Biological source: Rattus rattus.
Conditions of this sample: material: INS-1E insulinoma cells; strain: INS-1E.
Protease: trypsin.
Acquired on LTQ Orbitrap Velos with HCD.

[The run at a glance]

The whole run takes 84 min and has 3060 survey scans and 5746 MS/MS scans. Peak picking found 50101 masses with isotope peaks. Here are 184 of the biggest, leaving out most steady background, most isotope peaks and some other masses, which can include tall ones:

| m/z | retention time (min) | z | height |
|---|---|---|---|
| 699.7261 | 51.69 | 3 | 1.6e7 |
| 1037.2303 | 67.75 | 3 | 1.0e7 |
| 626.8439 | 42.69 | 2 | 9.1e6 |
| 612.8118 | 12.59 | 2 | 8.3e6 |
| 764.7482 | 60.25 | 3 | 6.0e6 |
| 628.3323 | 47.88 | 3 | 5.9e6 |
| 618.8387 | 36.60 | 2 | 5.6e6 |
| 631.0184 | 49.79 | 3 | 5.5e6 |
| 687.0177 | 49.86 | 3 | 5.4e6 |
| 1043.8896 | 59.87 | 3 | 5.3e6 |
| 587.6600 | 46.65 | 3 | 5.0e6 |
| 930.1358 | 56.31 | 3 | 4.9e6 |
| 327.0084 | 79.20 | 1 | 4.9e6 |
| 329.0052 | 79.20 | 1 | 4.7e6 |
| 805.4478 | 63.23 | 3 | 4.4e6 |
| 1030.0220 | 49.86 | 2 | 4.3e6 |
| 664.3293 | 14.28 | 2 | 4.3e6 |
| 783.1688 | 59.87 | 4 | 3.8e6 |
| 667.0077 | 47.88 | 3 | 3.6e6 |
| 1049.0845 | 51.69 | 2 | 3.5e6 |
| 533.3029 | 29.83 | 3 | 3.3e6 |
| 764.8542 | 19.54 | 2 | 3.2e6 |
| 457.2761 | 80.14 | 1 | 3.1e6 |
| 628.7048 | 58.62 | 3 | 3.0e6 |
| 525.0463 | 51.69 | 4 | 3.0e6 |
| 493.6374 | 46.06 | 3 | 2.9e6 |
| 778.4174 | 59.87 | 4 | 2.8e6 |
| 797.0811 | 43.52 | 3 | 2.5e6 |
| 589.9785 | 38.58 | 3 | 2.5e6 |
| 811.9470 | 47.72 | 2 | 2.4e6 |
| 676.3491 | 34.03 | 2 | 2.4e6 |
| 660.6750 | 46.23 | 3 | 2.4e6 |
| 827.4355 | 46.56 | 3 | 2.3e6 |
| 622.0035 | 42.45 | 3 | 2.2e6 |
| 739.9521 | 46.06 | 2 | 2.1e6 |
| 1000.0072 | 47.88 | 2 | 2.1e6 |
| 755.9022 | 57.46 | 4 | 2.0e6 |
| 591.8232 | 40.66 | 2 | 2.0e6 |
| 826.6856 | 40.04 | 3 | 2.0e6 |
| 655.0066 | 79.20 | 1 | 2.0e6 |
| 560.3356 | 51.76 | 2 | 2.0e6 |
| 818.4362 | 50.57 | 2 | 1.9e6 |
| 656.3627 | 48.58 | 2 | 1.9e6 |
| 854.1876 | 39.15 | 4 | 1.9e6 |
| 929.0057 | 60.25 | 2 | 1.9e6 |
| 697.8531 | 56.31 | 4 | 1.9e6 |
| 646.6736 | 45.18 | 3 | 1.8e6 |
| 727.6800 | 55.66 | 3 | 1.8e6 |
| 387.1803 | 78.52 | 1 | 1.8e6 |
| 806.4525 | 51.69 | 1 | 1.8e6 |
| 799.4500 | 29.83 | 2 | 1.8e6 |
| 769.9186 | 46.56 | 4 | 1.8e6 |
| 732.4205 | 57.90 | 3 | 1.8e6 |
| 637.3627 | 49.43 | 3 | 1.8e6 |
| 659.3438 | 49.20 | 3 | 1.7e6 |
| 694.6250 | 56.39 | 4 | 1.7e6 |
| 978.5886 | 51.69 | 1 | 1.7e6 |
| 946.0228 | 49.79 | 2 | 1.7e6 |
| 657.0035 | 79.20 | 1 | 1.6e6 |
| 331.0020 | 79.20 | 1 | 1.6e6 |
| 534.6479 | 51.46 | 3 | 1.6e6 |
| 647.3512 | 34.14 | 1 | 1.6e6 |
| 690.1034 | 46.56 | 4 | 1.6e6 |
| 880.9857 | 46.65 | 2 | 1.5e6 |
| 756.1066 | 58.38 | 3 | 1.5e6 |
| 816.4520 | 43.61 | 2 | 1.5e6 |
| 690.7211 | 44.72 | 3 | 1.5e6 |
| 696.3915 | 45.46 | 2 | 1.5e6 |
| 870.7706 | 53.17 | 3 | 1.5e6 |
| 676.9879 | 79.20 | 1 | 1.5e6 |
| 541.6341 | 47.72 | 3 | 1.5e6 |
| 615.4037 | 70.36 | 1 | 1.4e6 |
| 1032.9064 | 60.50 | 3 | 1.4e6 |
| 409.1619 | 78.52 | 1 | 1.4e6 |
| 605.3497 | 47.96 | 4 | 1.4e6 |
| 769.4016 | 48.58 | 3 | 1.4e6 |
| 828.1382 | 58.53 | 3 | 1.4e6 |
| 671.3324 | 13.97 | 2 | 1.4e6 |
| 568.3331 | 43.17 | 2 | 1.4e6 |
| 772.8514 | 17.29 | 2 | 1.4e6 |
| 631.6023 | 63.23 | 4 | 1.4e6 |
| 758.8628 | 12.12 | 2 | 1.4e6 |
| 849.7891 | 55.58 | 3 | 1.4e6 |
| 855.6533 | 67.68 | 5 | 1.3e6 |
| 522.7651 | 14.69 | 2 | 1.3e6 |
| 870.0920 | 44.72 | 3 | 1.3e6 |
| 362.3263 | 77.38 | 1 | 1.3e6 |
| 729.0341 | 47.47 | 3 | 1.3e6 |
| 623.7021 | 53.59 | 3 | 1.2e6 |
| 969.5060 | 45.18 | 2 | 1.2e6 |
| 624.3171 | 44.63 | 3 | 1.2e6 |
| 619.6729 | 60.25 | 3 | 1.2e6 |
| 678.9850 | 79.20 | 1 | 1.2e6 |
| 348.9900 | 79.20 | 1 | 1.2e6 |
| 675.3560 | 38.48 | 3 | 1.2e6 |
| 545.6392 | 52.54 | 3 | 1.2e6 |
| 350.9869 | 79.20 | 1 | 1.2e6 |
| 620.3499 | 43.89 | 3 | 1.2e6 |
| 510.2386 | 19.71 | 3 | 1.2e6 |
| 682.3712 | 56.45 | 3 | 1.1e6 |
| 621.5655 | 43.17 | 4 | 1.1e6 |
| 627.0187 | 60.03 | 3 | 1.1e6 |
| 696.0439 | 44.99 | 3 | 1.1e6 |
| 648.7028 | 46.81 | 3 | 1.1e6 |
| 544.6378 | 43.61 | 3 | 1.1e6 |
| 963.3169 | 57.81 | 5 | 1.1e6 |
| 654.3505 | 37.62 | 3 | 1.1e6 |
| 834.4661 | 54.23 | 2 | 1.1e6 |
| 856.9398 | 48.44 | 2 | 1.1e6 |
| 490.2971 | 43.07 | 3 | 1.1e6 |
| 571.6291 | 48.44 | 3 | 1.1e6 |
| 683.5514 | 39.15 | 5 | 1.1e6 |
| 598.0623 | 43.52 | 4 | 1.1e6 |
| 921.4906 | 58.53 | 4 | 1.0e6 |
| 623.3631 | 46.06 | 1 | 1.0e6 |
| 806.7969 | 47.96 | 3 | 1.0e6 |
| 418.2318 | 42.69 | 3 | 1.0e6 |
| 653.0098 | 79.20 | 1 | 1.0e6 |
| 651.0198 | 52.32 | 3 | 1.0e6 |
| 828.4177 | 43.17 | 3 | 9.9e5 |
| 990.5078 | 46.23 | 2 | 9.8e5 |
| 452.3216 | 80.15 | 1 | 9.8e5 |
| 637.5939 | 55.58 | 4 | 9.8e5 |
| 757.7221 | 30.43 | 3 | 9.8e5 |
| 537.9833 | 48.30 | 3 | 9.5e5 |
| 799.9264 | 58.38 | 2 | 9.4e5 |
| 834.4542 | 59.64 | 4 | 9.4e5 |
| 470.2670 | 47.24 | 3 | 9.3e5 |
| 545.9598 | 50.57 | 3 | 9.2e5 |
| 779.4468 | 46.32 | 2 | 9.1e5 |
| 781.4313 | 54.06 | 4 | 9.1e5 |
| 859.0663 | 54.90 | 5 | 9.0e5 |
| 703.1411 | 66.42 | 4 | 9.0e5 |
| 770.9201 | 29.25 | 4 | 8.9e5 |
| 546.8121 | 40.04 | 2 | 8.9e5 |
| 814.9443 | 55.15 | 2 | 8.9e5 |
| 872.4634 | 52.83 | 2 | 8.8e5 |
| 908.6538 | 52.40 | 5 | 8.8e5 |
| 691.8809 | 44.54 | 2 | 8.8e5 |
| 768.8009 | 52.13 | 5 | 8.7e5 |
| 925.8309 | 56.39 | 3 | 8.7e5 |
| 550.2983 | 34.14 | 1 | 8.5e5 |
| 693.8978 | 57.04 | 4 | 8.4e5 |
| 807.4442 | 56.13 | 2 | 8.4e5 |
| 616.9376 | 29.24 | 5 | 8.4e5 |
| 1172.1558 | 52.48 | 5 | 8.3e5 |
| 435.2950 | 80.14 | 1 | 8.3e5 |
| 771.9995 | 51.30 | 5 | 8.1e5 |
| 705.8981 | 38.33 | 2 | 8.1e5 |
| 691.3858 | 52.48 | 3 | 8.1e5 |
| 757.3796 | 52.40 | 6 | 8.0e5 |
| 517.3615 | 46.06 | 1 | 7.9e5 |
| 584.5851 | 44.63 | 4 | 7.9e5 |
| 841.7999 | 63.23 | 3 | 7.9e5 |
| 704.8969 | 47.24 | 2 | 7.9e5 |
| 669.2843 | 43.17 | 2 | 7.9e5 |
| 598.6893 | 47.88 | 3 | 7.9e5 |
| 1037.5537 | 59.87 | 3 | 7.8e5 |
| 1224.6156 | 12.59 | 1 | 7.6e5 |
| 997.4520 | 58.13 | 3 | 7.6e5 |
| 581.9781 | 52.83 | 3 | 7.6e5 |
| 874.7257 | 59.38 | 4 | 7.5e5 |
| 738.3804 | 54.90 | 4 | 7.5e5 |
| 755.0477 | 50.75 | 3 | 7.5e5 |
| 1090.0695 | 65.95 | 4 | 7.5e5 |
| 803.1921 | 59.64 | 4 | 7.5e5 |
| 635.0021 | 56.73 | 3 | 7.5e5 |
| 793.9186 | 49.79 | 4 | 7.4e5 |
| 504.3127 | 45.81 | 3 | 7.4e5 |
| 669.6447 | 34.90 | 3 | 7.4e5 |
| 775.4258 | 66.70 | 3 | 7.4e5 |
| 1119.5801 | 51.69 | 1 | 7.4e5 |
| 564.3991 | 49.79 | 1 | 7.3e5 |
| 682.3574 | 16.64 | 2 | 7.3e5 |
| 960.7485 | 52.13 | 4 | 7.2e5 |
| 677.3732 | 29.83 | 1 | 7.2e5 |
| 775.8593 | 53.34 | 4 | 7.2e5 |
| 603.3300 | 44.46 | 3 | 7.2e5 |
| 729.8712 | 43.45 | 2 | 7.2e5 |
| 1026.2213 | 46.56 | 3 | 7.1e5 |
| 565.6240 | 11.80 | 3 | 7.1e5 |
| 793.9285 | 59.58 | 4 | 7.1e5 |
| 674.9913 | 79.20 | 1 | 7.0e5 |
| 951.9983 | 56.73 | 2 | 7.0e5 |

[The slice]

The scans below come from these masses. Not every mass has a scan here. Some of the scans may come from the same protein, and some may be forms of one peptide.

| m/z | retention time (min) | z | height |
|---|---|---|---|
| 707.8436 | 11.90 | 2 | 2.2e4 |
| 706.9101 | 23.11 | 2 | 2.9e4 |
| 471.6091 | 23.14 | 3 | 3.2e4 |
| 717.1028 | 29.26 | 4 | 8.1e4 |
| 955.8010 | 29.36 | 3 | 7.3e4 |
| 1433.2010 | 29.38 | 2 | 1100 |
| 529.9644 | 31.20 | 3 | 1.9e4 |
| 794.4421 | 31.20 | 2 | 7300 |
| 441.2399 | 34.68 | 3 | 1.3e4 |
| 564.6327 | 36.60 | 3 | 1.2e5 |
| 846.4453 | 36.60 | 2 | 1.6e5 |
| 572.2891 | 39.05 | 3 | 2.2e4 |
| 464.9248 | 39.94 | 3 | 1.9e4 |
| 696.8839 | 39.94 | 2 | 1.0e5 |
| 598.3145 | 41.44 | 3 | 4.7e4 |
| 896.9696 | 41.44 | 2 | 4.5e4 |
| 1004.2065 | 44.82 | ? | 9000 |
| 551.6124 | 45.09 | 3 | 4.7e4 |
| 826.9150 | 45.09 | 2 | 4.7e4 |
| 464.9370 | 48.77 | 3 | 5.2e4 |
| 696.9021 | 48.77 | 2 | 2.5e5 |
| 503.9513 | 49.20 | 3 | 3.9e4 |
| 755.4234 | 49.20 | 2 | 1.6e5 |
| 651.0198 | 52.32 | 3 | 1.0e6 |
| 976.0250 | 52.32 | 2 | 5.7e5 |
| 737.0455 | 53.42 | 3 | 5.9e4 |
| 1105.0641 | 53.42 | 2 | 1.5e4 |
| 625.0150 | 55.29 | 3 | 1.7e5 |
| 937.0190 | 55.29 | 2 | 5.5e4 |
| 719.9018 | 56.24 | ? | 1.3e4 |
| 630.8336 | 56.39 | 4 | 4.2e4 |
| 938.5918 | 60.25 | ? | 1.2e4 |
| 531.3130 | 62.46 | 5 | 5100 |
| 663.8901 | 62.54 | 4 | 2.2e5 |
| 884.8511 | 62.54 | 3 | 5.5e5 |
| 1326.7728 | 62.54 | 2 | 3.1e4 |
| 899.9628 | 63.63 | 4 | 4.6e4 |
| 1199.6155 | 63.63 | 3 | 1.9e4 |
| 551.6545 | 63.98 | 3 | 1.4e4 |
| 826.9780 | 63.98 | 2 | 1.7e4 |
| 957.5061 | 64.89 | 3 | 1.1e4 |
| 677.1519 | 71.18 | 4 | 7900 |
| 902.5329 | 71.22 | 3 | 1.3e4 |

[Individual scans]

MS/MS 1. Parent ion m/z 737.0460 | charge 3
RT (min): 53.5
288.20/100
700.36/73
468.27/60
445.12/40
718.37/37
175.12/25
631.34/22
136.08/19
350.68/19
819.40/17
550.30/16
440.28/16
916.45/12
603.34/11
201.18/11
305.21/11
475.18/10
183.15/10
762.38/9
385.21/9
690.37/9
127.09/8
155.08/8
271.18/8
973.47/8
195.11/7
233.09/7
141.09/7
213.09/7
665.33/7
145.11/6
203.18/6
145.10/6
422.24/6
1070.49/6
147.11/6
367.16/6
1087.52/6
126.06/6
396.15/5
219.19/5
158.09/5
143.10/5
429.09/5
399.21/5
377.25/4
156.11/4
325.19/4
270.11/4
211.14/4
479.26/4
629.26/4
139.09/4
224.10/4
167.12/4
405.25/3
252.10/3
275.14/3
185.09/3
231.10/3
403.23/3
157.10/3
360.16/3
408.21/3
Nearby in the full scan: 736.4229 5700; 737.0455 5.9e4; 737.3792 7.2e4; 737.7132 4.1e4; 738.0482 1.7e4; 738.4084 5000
Assigned peaks: {"y(1)": 175.12, "y(2)": 288.20, "y(3)": 403.23, "y(4)": 550.30, "y(5)": 665.33, "y(6)": 762.38, "y(7)": 819.40, "y(8)": 916.45, "y(9)": 973.47, "y(10)": 1087.52, "b(1)": 468.27, "b(2)": 631.34, "b(3)": 718.37, "y(1)-NH3": 158.09, "y(2)-NH3": 271.18, "y(10)-NH3": 1070.49, "b(3)-H2O": 700.36, "a(1)": 440.28, "a(2)": 603.34, "a(3)": 690.37, "int GP-CO": 127.09, "int GP": 155.08, "int SP-CO": 157.10, "int PP-CO": 167.12, "int PI-CO": 183.15, "int SP": 185.09, "int PP": 195.11, "int PI": 211.14, "int PD": 213.09, "int GPD": 270.11, "int PIN": 325.19, "int PDF": 360.16, "int PGPD": 367.16, "int PPPI": 405.25, "int PPIN": 422.24, "int PDFD": 475.18, "int PPING": 479.26, "int PGPDFD": 629.26, "imm Y": 136.08, "cleaved tag": 305.21}
Top candidate: (+304.21)-YYSPPPINGPGPDFDLR 99%

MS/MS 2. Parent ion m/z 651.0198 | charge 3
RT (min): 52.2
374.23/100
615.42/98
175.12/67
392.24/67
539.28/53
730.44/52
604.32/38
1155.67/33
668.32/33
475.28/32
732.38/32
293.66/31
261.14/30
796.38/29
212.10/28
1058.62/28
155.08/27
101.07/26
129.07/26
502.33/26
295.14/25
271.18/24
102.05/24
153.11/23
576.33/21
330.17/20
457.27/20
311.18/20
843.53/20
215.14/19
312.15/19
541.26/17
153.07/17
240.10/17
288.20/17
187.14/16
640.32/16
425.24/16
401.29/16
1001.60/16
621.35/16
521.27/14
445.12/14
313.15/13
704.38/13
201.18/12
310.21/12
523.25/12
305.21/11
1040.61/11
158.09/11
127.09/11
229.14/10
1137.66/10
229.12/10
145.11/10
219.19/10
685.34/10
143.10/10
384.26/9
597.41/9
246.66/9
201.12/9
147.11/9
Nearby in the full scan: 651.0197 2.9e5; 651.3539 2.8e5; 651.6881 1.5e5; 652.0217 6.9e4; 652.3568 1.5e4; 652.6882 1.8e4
Assigned peaks: {"y(1)": 175.12, "y(2)": 288.20, "y(3)": 401.29, "y(4)": 502.33, "y(5)": 615.42, "y(6)": 730.44, "y(7)": 843.53, "y(9)": 1001.60, "y(10)": 1058.62, "y(11)": 1155.67, "b(1)": 392.24, "b(2)": 539.28, "b(3)": 668.32, "b(4)": 796.38, "y(1)-NH3": 158.09, "y(2)-NH3": 271.18, "y(3)-NH3": 384.26, "y(5)-H2O": 597.41, "y(10)-H2O": 1040.61, "y(11)-H2O": 1137.66, "b(2)-CH4SO": 475.28, "b(2)-H2O": 521.27, "b(3)-CH4SO": 604.32, "b(4)-CH4SO": 732.38, "a(3)": 640.32, "int PG-CO": 127.09, "int PG": 155.08, "int TL-CO": 187.14, "int LD-CO": 201.12, "int PGG": 212.10, "int TL": 215.14, "int LD": 229.12, "int TLD-H2O": 312.15, "int PGGT": 313.15, "int TLD": 330.17, "int PGGTLD": 541.26, "imm Q": 101.07, "imm E": 102.05, "cleaved tag": 305.21}
Top candidate: (+304.21)-SM(+15.99)EQPGGTLDLTLIR 99%

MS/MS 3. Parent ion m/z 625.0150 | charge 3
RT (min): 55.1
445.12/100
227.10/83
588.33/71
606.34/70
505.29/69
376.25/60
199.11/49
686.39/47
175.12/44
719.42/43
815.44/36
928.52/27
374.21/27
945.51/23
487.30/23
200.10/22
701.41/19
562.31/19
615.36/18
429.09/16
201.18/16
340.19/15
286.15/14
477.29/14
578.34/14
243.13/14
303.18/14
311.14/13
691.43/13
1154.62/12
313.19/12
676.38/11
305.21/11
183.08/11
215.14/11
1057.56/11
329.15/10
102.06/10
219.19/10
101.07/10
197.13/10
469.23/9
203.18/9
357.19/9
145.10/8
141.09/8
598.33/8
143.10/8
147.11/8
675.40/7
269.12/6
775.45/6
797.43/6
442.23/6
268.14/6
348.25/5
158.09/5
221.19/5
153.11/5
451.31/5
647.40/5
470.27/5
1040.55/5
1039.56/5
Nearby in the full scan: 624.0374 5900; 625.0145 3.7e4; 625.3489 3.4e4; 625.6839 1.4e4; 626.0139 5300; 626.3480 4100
Assigned peaks: {"y(1)": 175.12, "y(2)": 303.18, "y(3)": 374.21, "y(4)": 487.30, "y(5)": 615.36, "y(6)": 686.39, "y(7)": 815.44, "y(8)": 928.52, "y(9)": 1057.56, "y(10)": 1154.62, "b(1)": 376.25, "b(2)": 505.29, "b(3)": 606.34, "b(4)": 719.42, "b(6)": 945.51, "y(1)-NH3": 158.09, "y(2)-NH3": 286.15, "y(3)-NH3": 357.19, "y(4)-NH3": 470.27, "y(5)-NH3": 598.33, "y(7)-H2O": 797.43, "y(9)-H2O": 1039.56, "b(3)-H2O": 588.33, "b(4)-H2O": 701.41, "a(1)": 348.25, "a(2)": 477.29, "a(3)": 578.34, "a(4)": 691.43, "int TL-H2O": 197.13, "int PE-CO": 199.11, "int AQ": 200.10, "int TL": 215.14, "int PE": 227.10, "int EI": 243.13, "int EAQ-H2O": 311.14, "int AQL": 313.19, "int EAQ": 329.15, "int LPE": 340.19, "int IEAQ": 442.23, "int PEIE": 469.23, "imm Q": 101.07, "imm E": 102.06, "cleaved tag": 305.21, "y(9)-H2O isotope": 1040.55}
Top candidate: (+304.21)-AETLPEIEAQLAQR 99%

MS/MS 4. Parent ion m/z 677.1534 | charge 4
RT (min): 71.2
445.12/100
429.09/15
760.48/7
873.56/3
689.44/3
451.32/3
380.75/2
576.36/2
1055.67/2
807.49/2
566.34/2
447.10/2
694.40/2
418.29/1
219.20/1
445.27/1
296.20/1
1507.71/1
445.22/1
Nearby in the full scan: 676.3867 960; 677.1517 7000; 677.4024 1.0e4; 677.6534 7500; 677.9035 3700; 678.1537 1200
Assigned peaks: {"y(1)": 451.32, "y(2)": 566.34, "y(3)": 694.40, "y(4)": 807.49, "b(1)": 418.29, "b(3)": 576.36, "b(4)": 689.44, "b(5)": 760.48, "b(6)": 873.56, "b(8)-H2O": 1055.67}
Top candidate: (+304.21)-LSALALLSLLPSDNSVIQDK(+304.21) 90%

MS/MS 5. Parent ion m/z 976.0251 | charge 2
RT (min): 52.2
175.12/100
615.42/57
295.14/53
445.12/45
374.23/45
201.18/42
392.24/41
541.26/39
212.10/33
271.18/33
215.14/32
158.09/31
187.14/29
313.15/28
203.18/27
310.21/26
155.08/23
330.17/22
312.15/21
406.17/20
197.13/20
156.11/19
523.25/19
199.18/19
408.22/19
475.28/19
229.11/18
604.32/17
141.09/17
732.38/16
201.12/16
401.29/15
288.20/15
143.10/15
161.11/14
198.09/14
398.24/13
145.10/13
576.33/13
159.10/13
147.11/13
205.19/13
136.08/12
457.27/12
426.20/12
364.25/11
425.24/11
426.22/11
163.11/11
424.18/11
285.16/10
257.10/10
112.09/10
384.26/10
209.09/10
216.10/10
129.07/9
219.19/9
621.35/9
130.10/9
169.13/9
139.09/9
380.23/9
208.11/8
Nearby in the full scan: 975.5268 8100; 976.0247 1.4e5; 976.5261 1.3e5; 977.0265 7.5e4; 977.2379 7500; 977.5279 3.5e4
Same neutral mass as scan 2, in a different charge state and at about the same time. A modification may sit on another residue here, which would move the fragments between the two sites. Shared peaks include that scan's b(1), y(1), y(2), y(3) and y(5).
Assigned peaks: {"y(1)": 175.12, "y(2)": 288.20, "y(3)": 401.29, "y(5)": 615.42, "b(1)": 392.24, "y(1)-NH3": 158.09, "y(2)-NH3": 271.18, "y(3)-NH3": 384.26, "a(1)": 364.25, "int GGT-H2O": 198.09, "int GGT": 216.10, "int TLD-H2O": 312.15, "int TLD": 330.17, "imm R-NH3": 112.09}
Top candidate: (+304.21)-SMEQP(+15.99)GGTLDLTLIR 70%; else (+304.21)-SM(+15.99)EQPGGTLDLTLIR 10%; else anything else 20%

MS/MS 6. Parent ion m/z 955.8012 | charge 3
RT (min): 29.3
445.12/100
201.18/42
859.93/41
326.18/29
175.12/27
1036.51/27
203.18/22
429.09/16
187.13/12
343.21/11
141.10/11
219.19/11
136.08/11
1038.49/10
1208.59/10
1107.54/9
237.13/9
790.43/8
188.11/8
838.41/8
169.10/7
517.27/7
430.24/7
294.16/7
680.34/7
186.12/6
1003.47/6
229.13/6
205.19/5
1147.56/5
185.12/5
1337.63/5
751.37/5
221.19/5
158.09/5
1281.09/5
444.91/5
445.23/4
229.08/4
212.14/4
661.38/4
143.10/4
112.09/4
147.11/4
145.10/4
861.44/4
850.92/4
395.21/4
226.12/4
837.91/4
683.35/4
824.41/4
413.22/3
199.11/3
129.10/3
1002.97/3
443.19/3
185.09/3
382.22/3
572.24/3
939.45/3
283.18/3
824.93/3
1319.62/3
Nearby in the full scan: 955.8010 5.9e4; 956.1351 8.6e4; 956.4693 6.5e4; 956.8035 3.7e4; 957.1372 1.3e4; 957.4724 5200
Assigned peaks: {"y(1)": 175.12, "y(3)": 343.21, "y(4)": 430.24, "y(5)": 517.27, "y(6)": 680.34, "y(7)": 751.37, "y(8)": 838.41, "y(9)": 939.45, "y(10)": 1036.51, "y(11)": 1107.54, "y(12)": 1208.59, "y(13)": 1337.63, "y(16)^2+": 824.41, "y(17)^2+": 859.93, "y(21)^2+": 1002.97, "y(22)^2+": 1038.49, "b(2)": 229.08, "b(3)": 661.38, "b(4)": 790.43, "b(9)": 1147.56, "y(1)-NH3": 158.09, "y(2)-NH3": 229.13, "y(3)-NH3": 326.18, "y(4)-NH3": 413.22, "y(13)-H2O": 1319.62, "y(17)-H2O^2+": 850.92, "int AP-CO": 141.10, "int AP": 169.10, "int SP": 185.09, "int PT": 199.11, "int AGP": 226.12, "int AGPR": 382.22, "imm R-NH3": 112.09, "imm Y": 136.08, "y(21)^2+ isotope": 1003.47}
Top candidate: (+42.01)-ADK(+304.21)EAGGGDAGPRETAPTSAYSSPAR 99%

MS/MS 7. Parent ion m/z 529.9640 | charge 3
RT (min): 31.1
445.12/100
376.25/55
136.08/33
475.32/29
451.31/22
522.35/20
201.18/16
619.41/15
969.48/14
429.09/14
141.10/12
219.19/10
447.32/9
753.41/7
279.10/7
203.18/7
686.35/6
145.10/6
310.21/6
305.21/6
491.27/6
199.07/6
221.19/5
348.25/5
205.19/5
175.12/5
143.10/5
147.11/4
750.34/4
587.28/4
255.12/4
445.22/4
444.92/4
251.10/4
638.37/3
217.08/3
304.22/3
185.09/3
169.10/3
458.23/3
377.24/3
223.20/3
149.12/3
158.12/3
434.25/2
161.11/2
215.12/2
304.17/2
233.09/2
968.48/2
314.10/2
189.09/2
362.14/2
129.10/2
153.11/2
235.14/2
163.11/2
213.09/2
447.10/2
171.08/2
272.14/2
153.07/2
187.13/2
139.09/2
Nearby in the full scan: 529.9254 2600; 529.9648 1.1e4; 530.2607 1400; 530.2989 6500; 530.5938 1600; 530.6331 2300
Assigned peaks: {"y(1)": 451.31, "y(2)": 522.35, "y(3)": 619.41, "y(3)^2+": 310.21, "b(1)": 376.25, "b(2)": 475.32, "b(3)": 638.37, "b(4)": 753.41, "b(6)": 969.48, "a(1)": 348.25, "a(2)": 447.32, "int PA-CO": 141.10, "int PA": 169.10, "int DP-CO": 185.09, "int DT-CO": 189.09, "int DT-H2O": 199.07, "int DP": 213.09, "int DT": 217.08, "int YD-CO": 251.10, "int YD": 279.10, "imm Y": 136.08, "cleaved tag": 305.21, "b(1) isotope": 377.24}
Top candidate: (+304.21)-AVYDTDPAK(+304.21) 99%

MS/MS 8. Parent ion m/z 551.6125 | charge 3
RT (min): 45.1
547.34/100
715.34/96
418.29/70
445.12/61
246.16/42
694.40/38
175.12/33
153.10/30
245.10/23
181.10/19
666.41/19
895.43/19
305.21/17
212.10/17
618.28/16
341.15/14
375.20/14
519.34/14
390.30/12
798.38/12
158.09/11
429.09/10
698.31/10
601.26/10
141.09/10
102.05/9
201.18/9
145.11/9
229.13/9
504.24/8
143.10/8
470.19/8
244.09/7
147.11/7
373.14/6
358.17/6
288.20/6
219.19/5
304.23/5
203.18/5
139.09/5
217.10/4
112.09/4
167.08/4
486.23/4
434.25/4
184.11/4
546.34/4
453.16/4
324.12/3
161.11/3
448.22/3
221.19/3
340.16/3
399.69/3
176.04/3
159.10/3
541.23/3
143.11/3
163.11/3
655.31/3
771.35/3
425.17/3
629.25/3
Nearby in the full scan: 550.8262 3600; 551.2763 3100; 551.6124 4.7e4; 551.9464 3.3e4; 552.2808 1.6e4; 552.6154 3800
Assigned peaks: {"y(1)": 175.12, "y(2)": 246.16, "y(3)": 375.20, "y(4)": 504.24, "y(5)": 618.28, "y(6)": 715.34, "y(6)^2+": 358.17, "b(1)": 418.29, "b(2)": 547.34, "b(3)": 694.40, "y(1)-NH3": 158.09, "y(2)-NH3": 229.13, "y(4)-H2O": 486.23, "y(5)-NH3": 601.26, "y(6)-NH3": 698.31, "y(7)-CH4SO": 798.38, "y(8)-CH4SO": 895.43, "a(1)": 390.30, "a(2)": 519.34, "a(3)": 666.41, "int PN-CO": 184.11, "int PN": 212.10, "int PM(+15.99)-CO": 217.10, "int NE": 244.09, "int PM(+15.99)": 245.10, "int PNE": 341.15, "int NEE": 373.14, "int PNEE": 470.19, "int PNEEA": 541.23, "imm E": 102.05, "imm R-NH3": 112.09, "cleaved tag": 305.21}
Top candidate: (+304.21)-IEFPM(+15.99)PNEEAR 99%

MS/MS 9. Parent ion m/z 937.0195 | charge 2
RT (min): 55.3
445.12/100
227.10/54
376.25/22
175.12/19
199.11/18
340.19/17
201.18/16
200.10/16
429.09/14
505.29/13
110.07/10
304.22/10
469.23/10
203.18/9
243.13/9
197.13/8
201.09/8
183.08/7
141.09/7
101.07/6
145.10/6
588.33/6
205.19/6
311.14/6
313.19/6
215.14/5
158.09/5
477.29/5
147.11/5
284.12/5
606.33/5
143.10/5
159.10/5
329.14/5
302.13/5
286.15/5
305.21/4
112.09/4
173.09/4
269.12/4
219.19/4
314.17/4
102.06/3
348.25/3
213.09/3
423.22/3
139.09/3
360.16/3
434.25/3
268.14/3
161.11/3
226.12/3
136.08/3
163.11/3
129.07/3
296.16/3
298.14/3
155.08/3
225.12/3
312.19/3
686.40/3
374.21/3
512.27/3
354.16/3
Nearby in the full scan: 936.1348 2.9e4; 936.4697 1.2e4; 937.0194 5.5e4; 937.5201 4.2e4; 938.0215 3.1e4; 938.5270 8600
Same neutral mass as scan 3, at another charge and at about the same time. Recurring here: that scan's b(1), b(2), b(3), y(1), y(3) and y(6).
Assigned peaks: {"y(1)": 175.12, "y(3)": 374.21, "y(6)": 686.40, "b(1)": 376.25, "b(2)": 505.29, "b(3)": 606.33, "y(1)-NH3": 158.09, "y(2)-NH3": 286.15, "b(3)-H2O": 588.33, "a(1)": 348.25, "a(2)": 477.29, "imm Q": 101.07, "imm E": 102.06, "imm R-NH3": 112.09, "cleaved tag": 305.21}
Top candidate: (+304.21)-AETLPEIEAQLAQR 90%

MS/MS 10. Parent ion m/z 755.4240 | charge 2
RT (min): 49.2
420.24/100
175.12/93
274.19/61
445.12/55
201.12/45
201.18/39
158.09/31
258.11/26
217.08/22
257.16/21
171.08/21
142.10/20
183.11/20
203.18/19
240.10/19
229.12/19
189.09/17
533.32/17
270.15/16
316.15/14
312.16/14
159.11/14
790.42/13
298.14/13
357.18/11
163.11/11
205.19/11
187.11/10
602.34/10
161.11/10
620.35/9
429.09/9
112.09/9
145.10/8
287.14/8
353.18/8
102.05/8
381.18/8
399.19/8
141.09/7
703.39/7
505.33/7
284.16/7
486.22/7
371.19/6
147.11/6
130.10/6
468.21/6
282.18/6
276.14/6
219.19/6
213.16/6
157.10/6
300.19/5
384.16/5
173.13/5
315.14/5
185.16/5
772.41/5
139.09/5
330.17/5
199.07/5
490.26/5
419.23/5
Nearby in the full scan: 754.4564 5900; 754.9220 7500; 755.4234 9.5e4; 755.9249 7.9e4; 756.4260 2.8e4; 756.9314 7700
Assigned peaks: {"y(1)": 175.12, "y(2)": 274.19, "y(4)": 490.26, "b(1)": 420.24, "b(2)": 533.32, "b(3)": 620.35, "y(1)-NH3": 158.09, "y(2)-NH3": 257.16, "y(7)-NH3": 772.41, "b(3)-H2O": 602.34, "b(4)-H2O": 703.39, "b(5)-H2O": 790.42, "a(2)": 505.33, "int SVL-H2O": 282.18, "int SEV-H2O": 298.14, "int SVL": 300.19, "int LSE-H2O": 312.16, "int SEV": 316.15, "int LSE": 330.17, "imm E": 102.05, "imm R-NH3": 112.09}
Top candidate: (+304.21)-DLSTSVLSEVR 99%

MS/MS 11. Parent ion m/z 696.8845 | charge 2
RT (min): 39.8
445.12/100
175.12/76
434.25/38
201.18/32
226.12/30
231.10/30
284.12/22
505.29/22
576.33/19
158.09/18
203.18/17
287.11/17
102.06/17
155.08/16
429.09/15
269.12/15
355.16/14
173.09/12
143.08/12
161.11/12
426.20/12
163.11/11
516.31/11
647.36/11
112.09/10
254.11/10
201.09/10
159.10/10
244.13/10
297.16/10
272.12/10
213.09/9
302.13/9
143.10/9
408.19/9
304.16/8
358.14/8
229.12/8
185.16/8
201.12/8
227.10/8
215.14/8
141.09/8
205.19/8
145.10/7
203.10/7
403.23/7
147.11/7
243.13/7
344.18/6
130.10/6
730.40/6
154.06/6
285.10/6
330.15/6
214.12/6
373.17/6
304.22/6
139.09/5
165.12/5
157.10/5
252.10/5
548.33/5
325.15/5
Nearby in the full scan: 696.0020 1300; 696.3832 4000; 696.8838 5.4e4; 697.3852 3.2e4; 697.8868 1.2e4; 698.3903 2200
Assigned peaks: {"y(1)": 175.12, "y(2)": 304.16, "y(3)": 403.23, "y(4)": 516.31, "b(1)": 434.25, "b(2)": 505.29, "b(3)": 576.33, "b(4)": 647.36, "y(1)-NH3": 158.09, "b(5)-H2O": 730.40, "a(3)": 548.33, "int AAA": 214.12, "int AAT-H2O": 226.12, "int AAT": 244.13, "int ATE-H2O": 284.12, "int ATE": 302.13, "int TEI": 344.18, "int AATE": 373.17, "imm E": 102.06, "imm R-NH3": 112.09}
Top candidate: (+304.21)-EAAATEIVER 99%

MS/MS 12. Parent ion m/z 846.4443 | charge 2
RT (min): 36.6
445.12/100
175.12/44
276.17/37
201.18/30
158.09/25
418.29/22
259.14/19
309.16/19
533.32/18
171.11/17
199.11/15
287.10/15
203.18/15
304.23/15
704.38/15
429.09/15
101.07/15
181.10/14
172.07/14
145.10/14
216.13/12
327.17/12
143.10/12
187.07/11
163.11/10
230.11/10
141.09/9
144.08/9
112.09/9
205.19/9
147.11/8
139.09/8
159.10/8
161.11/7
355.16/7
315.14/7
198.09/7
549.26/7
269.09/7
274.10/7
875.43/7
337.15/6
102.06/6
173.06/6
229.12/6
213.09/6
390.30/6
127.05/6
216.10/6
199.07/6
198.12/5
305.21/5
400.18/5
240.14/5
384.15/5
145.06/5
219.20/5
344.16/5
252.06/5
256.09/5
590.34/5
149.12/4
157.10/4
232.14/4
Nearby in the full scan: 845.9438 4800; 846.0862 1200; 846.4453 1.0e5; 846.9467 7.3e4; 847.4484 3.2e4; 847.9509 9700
Assigned peaks: {"y(1)": 175.12, "y(2)": 276.17, "y(5)": 549.26, "y(8)": 875.43, "b(1)": 418.29, "b(2)": 533.32, "b(3)": 590.34, "b(4)": 704.38, "y(1)-NH3": 158.09, "y(2)-NH3": 259.14, "a(1)": 390.30, "int SGE-H2O": 256.09, "int SGE": 274.10, "int DGN": 287.10, "int PTQ-H2O": 309.16, "int PTQ": 327.17, "int DGNL": 400.18, "imm Q": 101.07, "imm E": 102.06, "imm R-NH3": 112.09, "cleaved tag": 305.21}
Top candidate: (+304.21)-LDGNLPTQSGETR 99%

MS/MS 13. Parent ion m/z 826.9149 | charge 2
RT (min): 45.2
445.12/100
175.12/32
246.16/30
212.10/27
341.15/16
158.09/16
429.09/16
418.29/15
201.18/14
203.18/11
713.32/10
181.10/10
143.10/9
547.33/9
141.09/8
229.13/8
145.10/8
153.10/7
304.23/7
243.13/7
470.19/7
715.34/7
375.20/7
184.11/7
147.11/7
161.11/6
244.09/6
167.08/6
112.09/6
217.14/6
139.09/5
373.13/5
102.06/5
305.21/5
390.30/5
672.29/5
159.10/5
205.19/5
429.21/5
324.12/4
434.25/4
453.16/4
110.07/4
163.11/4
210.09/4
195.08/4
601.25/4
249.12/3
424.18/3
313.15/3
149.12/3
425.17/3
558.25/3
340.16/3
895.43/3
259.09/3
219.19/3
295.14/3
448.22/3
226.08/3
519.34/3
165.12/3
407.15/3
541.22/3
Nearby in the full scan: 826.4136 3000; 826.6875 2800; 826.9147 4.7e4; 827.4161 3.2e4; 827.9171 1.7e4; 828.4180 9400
Same neutral mass as scan 8, at another charge and at about the same time. Shared peaks include scan 8's b(1), b(2), y(1), y(2), y(3) and y(6).
Assigned peaks: {"y(1)": 175.12, "y(2)": 246.16, "y(3)": 375.20, "y(6)": 715.34, "b(1)": 418.29, "b(2)": 547.33, "y(1)-NH3": 158.09, "y(2)-NH3": 229.13, "y(5)-NH3": 601.25, "y(8)-CH4SO": 895.43, "a(1)": 390.30, "a(2)": 519.34, "int PNE": 341.15, "int NEE": 373.13, "int PNEE": 470.19, "int PNEEA": 541.22, "imm E": 102.06, "imm R-NH3": 112.09, "cleaved tag": 305.21}
Top candidate: (+304.21)-IEFPM(+15.99)PNEEAR 99%

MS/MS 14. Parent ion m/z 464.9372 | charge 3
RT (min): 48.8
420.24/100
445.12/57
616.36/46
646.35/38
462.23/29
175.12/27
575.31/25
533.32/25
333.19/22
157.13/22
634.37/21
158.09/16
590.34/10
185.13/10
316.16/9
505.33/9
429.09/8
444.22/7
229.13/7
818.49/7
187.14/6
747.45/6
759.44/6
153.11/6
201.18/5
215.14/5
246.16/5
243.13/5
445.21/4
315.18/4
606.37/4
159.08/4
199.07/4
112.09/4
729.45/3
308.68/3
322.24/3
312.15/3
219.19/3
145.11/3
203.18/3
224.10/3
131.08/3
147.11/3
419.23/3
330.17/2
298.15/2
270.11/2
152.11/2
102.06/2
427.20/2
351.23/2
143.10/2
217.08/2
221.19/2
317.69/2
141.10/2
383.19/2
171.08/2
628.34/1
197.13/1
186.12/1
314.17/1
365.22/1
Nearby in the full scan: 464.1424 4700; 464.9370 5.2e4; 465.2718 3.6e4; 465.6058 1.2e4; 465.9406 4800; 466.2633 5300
Assigned peaks: {"y(1)": 175.12, "y(2)": 246.16, "y(3)": 333.19, "y(4)": 462.23, "y(5)": 575.31, "y(6)": 646.35, "y(7)": 759.44, "b(1)": 420.24, "b(2)": 533.32, "b(3)": 634.37, "b(4)": 747.45, "b(5)": 818.49, "y(1)-NH3": 158.09, "y(2)-NH3": 229.13, "y(3)-H2O": 315.18, "y(3)-NH3": 316.16, "y(4)-H2O": 444.22, "y(4)-NH3": 445.21, "y(6)-H2O": 628.34, "b(3)-H2O": 616.36, "b(4)-H2O": 729.45, "a(2)": 505.33, "a(3)": 606.37, "int SA-CO": 131.08, "int IA-CO": 157.13, "int SA": 159.08, "int IA": 185.13, "int LT-CO": 187.14, "int LT-H2O": 197.13, "int ES-H2O": 199.07, "int LT": 215.14, "int ES": 217.08, "int IE": 243.13, "int IES-H2O": 312.15, "int AIE": 314.17, "int IES": 330.17, "imm E": 102.06, "imm R-NH3": 112.09}
Top candidate: (+304.21)-DLTIAIESAR 99%

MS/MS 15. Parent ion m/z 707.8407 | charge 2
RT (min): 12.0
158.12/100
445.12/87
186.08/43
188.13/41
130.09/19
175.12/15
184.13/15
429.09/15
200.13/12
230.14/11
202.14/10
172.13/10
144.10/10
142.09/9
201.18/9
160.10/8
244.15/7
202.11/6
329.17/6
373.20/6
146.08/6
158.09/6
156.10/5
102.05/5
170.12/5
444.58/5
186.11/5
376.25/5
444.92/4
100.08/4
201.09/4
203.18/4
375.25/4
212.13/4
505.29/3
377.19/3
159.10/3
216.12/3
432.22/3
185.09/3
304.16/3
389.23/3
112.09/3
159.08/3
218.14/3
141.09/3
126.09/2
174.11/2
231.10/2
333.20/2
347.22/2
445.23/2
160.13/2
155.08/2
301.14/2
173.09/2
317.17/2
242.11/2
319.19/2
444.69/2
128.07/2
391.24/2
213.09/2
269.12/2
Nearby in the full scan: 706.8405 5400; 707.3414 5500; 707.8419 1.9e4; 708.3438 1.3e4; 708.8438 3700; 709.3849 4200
Assigned peaks: nothing assigned
Top candidate: no reliable match

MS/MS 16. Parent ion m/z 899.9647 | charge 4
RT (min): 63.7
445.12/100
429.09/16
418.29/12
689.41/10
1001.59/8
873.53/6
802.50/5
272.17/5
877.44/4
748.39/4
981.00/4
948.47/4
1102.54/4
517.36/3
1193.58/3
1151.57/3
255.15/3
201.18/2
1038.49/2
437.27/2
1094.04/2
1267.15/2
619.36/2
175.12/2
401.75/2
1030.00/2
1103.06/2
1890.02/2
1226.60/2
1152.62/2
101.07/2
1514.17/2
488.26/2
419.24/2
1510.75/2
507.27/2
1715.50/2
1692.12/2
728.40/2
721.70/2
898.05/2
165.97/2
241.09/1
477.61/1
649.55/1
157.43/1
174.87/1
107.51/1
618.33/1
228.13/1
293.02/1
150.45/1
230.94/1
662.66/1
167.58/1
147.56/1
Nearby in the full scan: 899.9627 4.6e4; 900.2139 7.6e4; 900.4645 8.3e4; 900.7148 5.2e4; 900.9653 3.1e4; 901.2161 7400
Assigned peaks: {"y(1)": 175.12, "y(2)": 272.17, "y(3)": 419.24, "y(5)": 619.36, "y(6)": 748.39, "y(7)": 877.44, "y(8)": 948.47, "y(18)^2+": 981.00, "y(21)^2+": 1151.57, "b(1)": 418.29, "b(2)": 517.36, "b(4)": 689.41, "b(5)": 802.50, "b(6)": 873.53, "b(7)": 1001.59, "y(2)-NH3": 255.15, "y(4)-H2O": 488.26, "b(19)-NH3^2+": 1152.62, "imm Q": 101.07}
Top candidate: (+304.21)-IVGDLAQFM(+15.99)VQNGLSRAEAEAQAEELSFPR 99%

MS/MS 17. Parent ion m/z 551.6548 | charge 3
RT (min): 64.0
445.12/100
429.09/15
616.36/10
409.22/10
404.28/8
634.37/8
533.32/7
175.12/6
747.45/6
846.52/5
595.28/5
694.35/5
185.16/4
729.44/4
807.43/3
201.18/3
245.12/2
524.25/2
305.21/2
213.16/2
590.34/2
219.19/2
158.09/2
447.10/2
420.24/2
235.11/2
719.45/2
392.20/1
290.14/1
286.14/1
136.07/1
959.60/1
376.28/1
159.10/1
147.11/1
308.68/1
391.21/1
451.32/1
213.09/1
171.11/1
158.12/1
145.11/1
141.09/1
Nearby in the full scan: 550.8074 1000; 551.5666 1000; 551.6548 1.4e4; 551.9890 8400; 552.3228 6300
Assigned peaks: {"y(1)": 175.12, "y(3)": 409.22, "y(4)": 524.25, "y(5)": 595.28, "y(6)": 694.35, "y(7)": 807.43, "b(1)": 404.28, "b(2)": 533.32, "b(3)": 634.37, "b(4)": 747.45, "b(5)": 846.52, "b(6)": 959.60, "y(1)-NH3": 158.09, "y(2)-NH3": 245.12, "y(3)-H2O": 391.21, "y(3)-NH3": 392.20, "b(3)-H2O": 616.36, "b(4)-H2O": 729.44, "a(1)": 376.28, "a(4)": 719.45, "int VAD": 286.14, "cleaved tag": 305.21}
Top candidate: (+304.21)-VETLVLVADFSR 99%

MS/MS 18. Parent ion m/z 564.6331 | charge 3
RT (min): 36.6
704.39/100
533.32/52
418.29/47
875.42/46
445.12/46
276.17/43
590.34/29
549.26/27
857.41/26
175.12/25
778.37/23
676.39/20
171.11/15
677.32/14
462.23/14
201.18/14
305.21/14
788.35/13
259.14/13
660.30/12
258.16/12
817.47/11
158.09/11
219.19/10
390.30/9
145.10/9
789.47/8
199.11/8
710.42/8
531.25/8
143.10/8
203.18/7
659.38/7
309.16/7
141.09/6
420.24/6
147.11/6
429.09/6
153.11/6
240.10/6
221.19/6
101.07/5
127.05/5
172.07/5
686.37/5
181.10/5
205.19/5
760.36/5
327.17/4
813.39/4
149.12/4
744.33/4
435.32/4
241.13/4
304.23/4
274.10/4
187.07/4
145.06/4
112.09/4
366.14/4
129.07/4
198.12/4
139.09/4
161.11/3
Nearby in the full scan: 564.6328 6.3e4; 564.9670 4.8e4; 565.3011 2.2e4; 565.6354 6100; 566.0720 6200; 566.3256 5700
The same neutral mass as scan 12, in a different charge state and at about the same time. Shared peaks include scan 12's b(1), b(2), b(3), b(4), y(1), y(2), y(5) and y(8).
Assigned peaks: {"y(1)": 175.12, "y(2)": 276.17, "y(4)": 462.23, "y(5)": 549.26, "y(6)": 677.32, "y(7)": 778.37, "y(8)": 875.42, "b(1)": 418.29, "b(2)": 533.32, "b(3)": 590.34, "b(4)": 704.39, "b(5)": 817.47, "y(1)-NH3": 158.09, "y(2)-H2O": 258.16, "y(2)-NH3": 259.14, "y(5)-H2O": 531.25, "y(6)-NH3": 660.30, "y(7)-H2O": 760.36, "y(8)-H2O": 857.41, "b(4)-H2O": 686.37, "a(1)": 390.30, "a(4)": 676.39, "a(5)": 789.47, "int SG-H2O": 127.05, "int SG": 145.06, "int PT-CO": 171.11, "int GN": 172.07, "int PT-H2O": 181.10, "int GE": 187.07, "int PT": 199.11, "int SGE": 274.10, "int PTQ-H2O": 309.16, "int PTQ": 327.17, "imm Q": 101.07, "imm R-NH3": 112.09, "cleaved tag": 305.21}
Top candidate: (+304.21)-LDGNLPTQSGETR 99%

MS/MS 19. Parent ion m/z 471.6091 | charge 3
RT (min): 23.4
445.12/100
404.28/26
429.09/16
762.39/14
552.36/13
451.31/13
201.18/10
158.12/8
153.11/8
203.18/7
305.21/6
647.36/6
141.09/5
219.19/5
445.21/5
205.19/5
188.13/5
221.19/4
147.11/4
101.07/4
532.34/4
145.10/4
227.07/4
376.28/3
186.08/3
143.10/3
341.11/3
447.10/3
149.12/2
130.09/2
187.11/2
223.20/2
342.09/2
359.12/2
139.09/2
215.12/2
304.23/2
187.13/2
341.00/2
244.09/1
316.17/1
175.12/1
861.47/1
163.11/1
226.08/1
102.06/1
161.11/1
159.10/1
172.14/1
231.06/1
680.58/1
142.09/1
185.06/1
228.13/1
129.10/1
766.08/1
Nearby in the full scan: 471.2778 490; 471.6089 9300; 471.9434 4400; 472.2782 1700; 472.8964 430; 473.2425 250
Assigned peaks: {"y(1)": 451.31, "y(2)": 552.36, "b(1)": 404.28, "b(2)": 532.34, "b(3)": 647.36, "b(4)": 762.39, "a(1)": 376.28, "int QDD": 359.12, "imm Q": 101.07, "cleaved tag": 305.21}
Top candidate: (+304.21)-VQDDVTK(+304.21) 99%

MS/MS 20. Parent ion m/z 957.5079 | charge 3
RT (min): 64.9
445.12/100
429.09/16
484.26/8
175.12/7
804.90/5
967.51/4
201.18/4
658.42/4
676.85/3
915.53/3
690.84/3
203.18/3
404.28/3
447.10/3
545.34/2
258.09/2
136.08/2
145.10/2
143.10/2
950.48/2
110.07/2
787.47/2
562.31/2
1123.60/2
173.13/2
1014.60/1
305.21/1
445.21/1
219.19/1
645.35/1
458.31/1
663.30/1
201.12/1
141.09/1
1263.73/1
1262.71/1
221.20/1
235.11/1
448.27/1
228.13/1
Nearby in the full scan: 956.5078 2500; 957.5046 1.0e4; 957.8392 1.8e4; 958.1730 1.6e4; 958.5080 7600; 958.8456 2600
Assigned peaks: {"y(1)": 175.12, "y(4)": 458.31, "y(5)": 545.34, "y(6)": 658.42, "y(7)": 787.47, "y(8)": 915.53, "y(9)": 1014.60, "y(11)": 1262.71, "b(1)": 404.28, "b(5)": 967.51, "b(5)^2+": 484.26, "b(7)": 1123.60, "b(7)^2+": 562.31, "b(9)^2+": 690.84, "b(11)^2+": 804.90, "b(5)-NH3": 950.48, "imm Y": 136.08, "cleaved tag": 305.21, "y(11) isotope": 1263.73}
Top candidate: (+304.21)-VYREDVGPC(+57.02)LDFTVQELSALVR 99%

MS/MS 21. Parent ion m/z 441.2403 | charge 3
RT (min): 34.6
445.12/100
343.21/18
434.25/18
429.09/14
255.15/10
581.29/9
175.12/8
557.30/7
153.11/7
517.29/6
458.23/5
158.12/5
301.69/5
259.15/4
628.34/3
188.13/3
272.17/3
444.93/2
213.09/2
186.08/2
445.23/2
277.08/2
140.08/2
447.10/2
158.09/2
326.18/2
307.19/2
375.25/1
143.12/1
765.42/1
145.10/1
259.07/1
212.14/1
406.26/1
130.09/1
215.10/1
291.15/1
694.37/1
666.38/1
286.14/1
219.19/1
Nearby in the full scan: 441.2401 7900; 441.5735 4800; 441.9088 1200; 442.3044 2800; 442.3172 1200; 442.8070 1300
Assigned peaks: {"y(1)": 175.12, "y(2)": 272.17, "y(3)": 343.21, "y(4)": 458.23, "y(5)": 557.30, "y(6)": 628.34, "b(1)": 434.25, "b(2)": 581.29, "b(3)": 694.37, "b(4)": 765.42, "y(1)-NH3": 158.09, "y(2)-NH3": 255.15, "y(3)-NH3": 326.18, "b(2)-CH4SO": 517.29, "a(1)": 406.26, "a(3)": 666.38, "int AVD": 286.14}
Top candidate: (+304.21)-EM(+15.99)LAVDAPR 99%

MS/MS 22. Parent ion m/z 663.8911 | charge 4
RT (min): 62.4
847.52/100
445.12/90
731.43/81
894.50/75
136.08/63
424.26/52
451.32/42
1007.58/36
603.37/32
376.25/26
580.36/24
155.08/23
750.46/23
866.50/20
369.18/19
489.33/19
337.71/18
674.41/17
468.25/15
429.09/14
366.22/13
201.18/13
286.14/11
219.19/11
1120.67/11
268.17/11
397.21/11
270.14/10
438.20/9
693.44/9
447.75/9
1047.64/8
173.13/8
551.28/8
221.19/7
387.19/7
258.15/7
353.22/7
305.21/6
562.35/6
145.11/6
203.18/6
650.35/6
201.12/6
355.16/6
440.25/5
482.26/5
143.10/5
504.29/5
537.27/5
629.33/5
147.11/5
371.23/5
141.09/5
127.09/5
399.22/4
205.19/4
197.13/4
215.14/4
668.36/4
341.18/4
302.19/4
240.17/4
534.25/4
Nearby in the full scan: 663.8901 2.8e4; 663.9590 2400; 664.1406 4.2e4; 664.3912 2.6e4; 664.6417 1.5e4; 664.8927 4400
Assigned peaks: {"y(1)": 451.32, "y(2)": 580.36, "y(3)": 693.44, "y(4)": 750.46, "y(5)": 847.52, "y(5)^2+": 424.26, "y(7)": 1047.64, "b(1)": 376.25, "b(2)": 489.33, "b(3)": 603.37, "b(4)": 674.41, "b(5)": 731.43, "b(6)": 894.50, "b(7)": 1007.58, "b(8)": 1120.67, "y(2)-H2O": 562.35, "a(6)": 866.50, "int PG-CO": 127.09, "int PG": 155.08, "int TV-CO": 173.13, "int LT-H2O": 197.13, "int TV": 201.12, "int LT": 215.14, "int IPG": 268.17, "int LN(+0.98)G": 286.14, "int GLTV": 371.23, "int N(+0.98)GLT": 387.19, "int PGLE": 397.21, "int ILN(+0.98)G": 399.22, "imm Y": 136.08, "cleaved tag": 305.21}
Top candidate: (+304.21)-ALNAGYILN(+0.98)GLTVSIPGLEK(+304.21) 90%

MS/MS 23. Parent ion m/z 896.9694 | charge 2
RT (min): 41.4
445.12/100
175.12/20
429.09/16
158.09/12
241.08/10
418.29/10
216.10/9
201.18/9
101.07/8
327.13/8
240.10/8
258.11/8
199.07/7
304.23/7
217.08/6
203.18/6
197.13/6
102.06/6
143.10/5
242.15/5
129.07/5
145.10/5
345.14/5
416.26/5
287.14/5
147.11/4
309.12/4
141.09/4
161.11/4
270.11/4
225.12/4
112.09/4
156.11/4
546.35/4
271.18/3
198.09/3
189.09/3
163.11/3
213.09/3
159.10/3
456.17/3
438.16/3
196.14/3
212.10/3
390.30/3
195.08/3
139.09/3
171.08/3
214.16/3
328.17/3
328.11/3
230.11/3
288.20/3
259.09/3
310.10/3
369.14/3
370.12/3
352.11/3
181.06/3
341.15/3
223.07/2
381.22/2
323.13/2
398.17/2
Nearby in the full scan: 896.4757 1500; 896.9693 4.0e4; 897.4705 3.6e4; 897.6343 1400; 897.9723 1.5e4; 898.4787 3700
Assigned peaks: {"y(1)": 175.12, "y(2)": 288.20, "y(3)": 416.26, "b(1)": 418.29, "b(2)": 546.35, "y(1)-NH3": 158.09, "y(2)-NH3": 271.18, "a(1)": 390.30, "imm Q": 101.07, "imm E": 102.06, "imm R-NH3": 112.09}
Top candidate: (+304.21)-LQEESQAASEQLR 90%

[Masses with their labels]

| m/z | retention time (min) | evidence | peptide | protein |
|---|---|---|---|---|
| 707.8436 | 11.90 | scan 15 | unknown | - |
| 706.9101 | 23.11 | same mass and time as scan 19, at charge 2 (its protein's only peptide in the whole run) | (+304.21)-VQDDVTK(+304.21) | Trnt1 (rests on one peptide) |
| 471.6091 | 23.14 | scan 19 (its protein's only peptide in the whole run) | (+304.21)-VQDDVTK(+304.21) | Trnt1 (rests on one peptide) |
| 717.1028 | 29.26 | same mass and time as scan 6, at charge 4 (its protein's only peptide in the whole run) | (+42.01)-ADK(+304.21)EAGGGDAGPRETAPTSAYSSPAR | Hspa12a (rests on one peptide) |
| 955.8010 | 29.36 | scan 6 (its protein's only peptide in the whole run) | (+42.01)-ADK(+304.21)EAGGGDAGPRETAPTSAYSSPAR | Hspa12a (rests on one peptide) |
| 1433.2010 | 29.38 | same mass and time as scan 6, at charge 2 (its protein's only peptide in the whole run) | (+42.01)-ADK(+304.21)EAGGGDAGPRETAPTSAYSSPAR | Hspa12a (rests on one peptide) |
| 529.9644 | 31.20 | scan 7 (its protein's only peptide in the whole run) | (+304.21)-AVYDTDPAK(+304.21) | GLTP (rests on one peptide) |
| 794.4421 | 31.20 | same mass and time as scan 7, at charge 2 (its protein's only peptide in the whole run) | (+304.21)-AVYDTDPAK(+304.21) | GLTP (rests on one peptide) |
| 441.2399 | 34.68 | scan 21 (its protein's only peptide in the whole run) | (+304.21)-EM(+15.99)LAVDAPR | Ide (rests on one peptide) |
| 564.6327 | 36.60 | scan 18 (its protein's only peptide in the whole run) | (+304.21)-LDGNLPTQSGETR | Tbcd (rests on one peptide) |
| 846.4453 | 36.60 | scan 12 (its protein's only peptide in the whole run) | (+304.21)-LDGNLPTQSGETR | Tbcd (rests on one peptide) |
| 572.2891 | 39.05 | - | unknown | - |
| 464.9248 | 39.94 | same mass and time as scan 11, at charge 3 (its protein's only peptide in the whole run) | (+304.21)-EAAATEIVER | Pars2 (rests on one peptide) |
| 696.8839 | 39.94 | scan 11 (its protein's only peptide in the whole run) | (+304.21)-EAAATEIVER | Pars2 (rests on one peptide) |
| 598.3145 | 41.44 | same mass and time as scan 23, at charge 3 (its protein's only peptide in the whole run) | (+304.21)-LQEESQAASEQLR | Sipa1l3 (rests on one peptide) |
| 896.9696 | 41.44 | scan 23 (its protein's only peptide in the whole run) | (+304.21)-LQEESQAASEQLR | Sipa1l3 (rests on one peptide) |
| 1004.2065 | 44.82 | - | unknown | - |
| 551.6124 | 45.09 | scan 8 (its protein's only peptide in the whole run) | (+304.21)-IEFPM(+15.99)PNEEAR | Psmc3 (rests on one peptide) |
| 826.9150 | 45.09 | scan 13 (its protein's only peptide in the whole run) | (+304.21)-IEFPM(+15.99)PNEEAR | Psmc3 (rests on one peptide) |
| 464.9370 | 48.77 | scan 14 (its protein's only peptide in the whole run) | (+304.21)-DLTIAIESAR | Clcn3 (rests on one peptide) |
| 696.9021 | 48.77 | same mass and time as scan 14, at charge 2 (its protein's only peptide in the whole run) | (+304.21)-DLTIAIESAR | Clcn3 (rests on one peptide) |
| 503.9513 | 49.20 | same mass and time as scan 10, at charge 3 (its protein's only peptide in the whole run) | (+304.21)-DLSTSVLSEVR | Irgm (rests on one peptide) |
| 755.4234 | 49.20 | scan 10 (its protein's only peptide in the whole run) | (+304.21)-DLSTSVLSEVR | Irgm (rests on one peptide) |
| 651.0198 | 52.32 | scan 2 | (+304.21)-SM(+15.99)EQPGGTLDLTLIR | Trim28 |
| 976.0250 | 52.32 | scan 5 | (+304.21)-SMEQP(+15.99)GGTLDLTLIR (uncertain) | Trim28, if the peptide is right |
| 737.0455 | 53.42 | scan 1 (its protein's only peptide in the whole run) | (+304.21)-YYSPPPINGPGPDFDLR | Dxo (rests on one peptide) |
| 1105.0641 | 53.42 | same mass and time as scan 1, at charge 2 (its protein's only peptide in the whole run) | (+304.21)-YYSPPPINGPGPDFDLR | Dxo (rests on one peptide) |
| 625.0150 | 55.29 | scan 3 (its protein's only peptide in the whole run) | (+304.21)-AETLPEIEAQLAQR | RCG54528 (A6JB13) (rests on one peptide) |
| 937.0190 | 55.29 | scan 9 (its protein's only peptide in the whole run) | (+304.21)-AETLPEIEAQLAQR | RCG54528 (A6JB13) (rests on one peptide) |
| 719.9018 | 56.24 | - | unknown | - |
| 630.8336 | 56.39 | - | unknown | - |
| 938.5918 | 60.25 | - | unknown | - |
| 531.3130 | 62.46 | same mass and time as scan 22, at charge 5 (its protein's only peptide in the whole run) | (+304.21)-ALNAGYILN(+0.98)GLTVSIPGLEK(+304.21) | Copg1 (rests on one peptide) |
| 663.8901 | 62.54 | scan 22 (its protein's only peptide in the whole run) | (+304.21)-ALNAGYILN(+0.98)GLTVSIPGLEK(+304.21) | Copg1 (rests on one peptide) |
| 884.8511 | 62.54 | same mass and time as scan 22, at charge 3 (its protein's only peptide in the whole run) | (+304.21)-ALNAGYILN(+0.98)GLTVSIPGLEK(+304.21) | Copg1 (rests on one peptide) |
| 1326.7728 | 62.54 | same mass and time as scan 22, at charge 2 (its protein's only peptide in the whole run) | (+304.21)-ALNAGYILN(+0.98)GLTVSIPGLEK(+304.21) | Copg1 (rests on one peptide) |
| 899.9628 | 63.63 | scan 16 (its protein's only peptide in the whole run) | (+304.21)-IVGDLAQFM(+15.99)VQNGLSRAEAEAQAEELSFPR | Pc (rests on one peptide) |
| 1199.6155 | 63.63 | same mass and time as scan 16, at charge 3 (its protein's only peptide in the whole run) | (+304.21)-IVGDLAQFM(+15.99)VQNGLSRAEAEAQAEELSFPR | Pc (rests on one peptide) |
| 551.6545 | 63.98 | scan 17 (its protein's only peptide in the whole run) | (+304.21)-VETLVLVADFSR | Hsdl1 (rests on one peptide) |
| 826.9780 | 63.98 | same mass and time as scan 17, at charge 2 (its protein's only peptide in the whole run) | (+304.21)-VETLVLVADFSR | Hsdl1 (rests on one peptide) |
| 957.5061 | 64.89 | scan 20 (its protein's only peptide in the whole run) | (+304.21)-VYREDVGPC(+57.02)LDFTVQELSALVR | Rab3il1 (rests on one peptide) |
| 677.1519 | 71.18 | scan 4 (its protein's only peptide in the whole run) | (+304.21)-LSALALLSLLPSDNSVIQDK(+304.21) | Ipo11 (rests on one peptide) |
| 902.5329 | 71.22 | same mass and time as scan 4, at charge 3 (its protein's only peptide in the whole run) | (+304.21)-LSALALLSLLPSDNSVIQDK(+304.21) | Ipo11 (rests on one peptide) |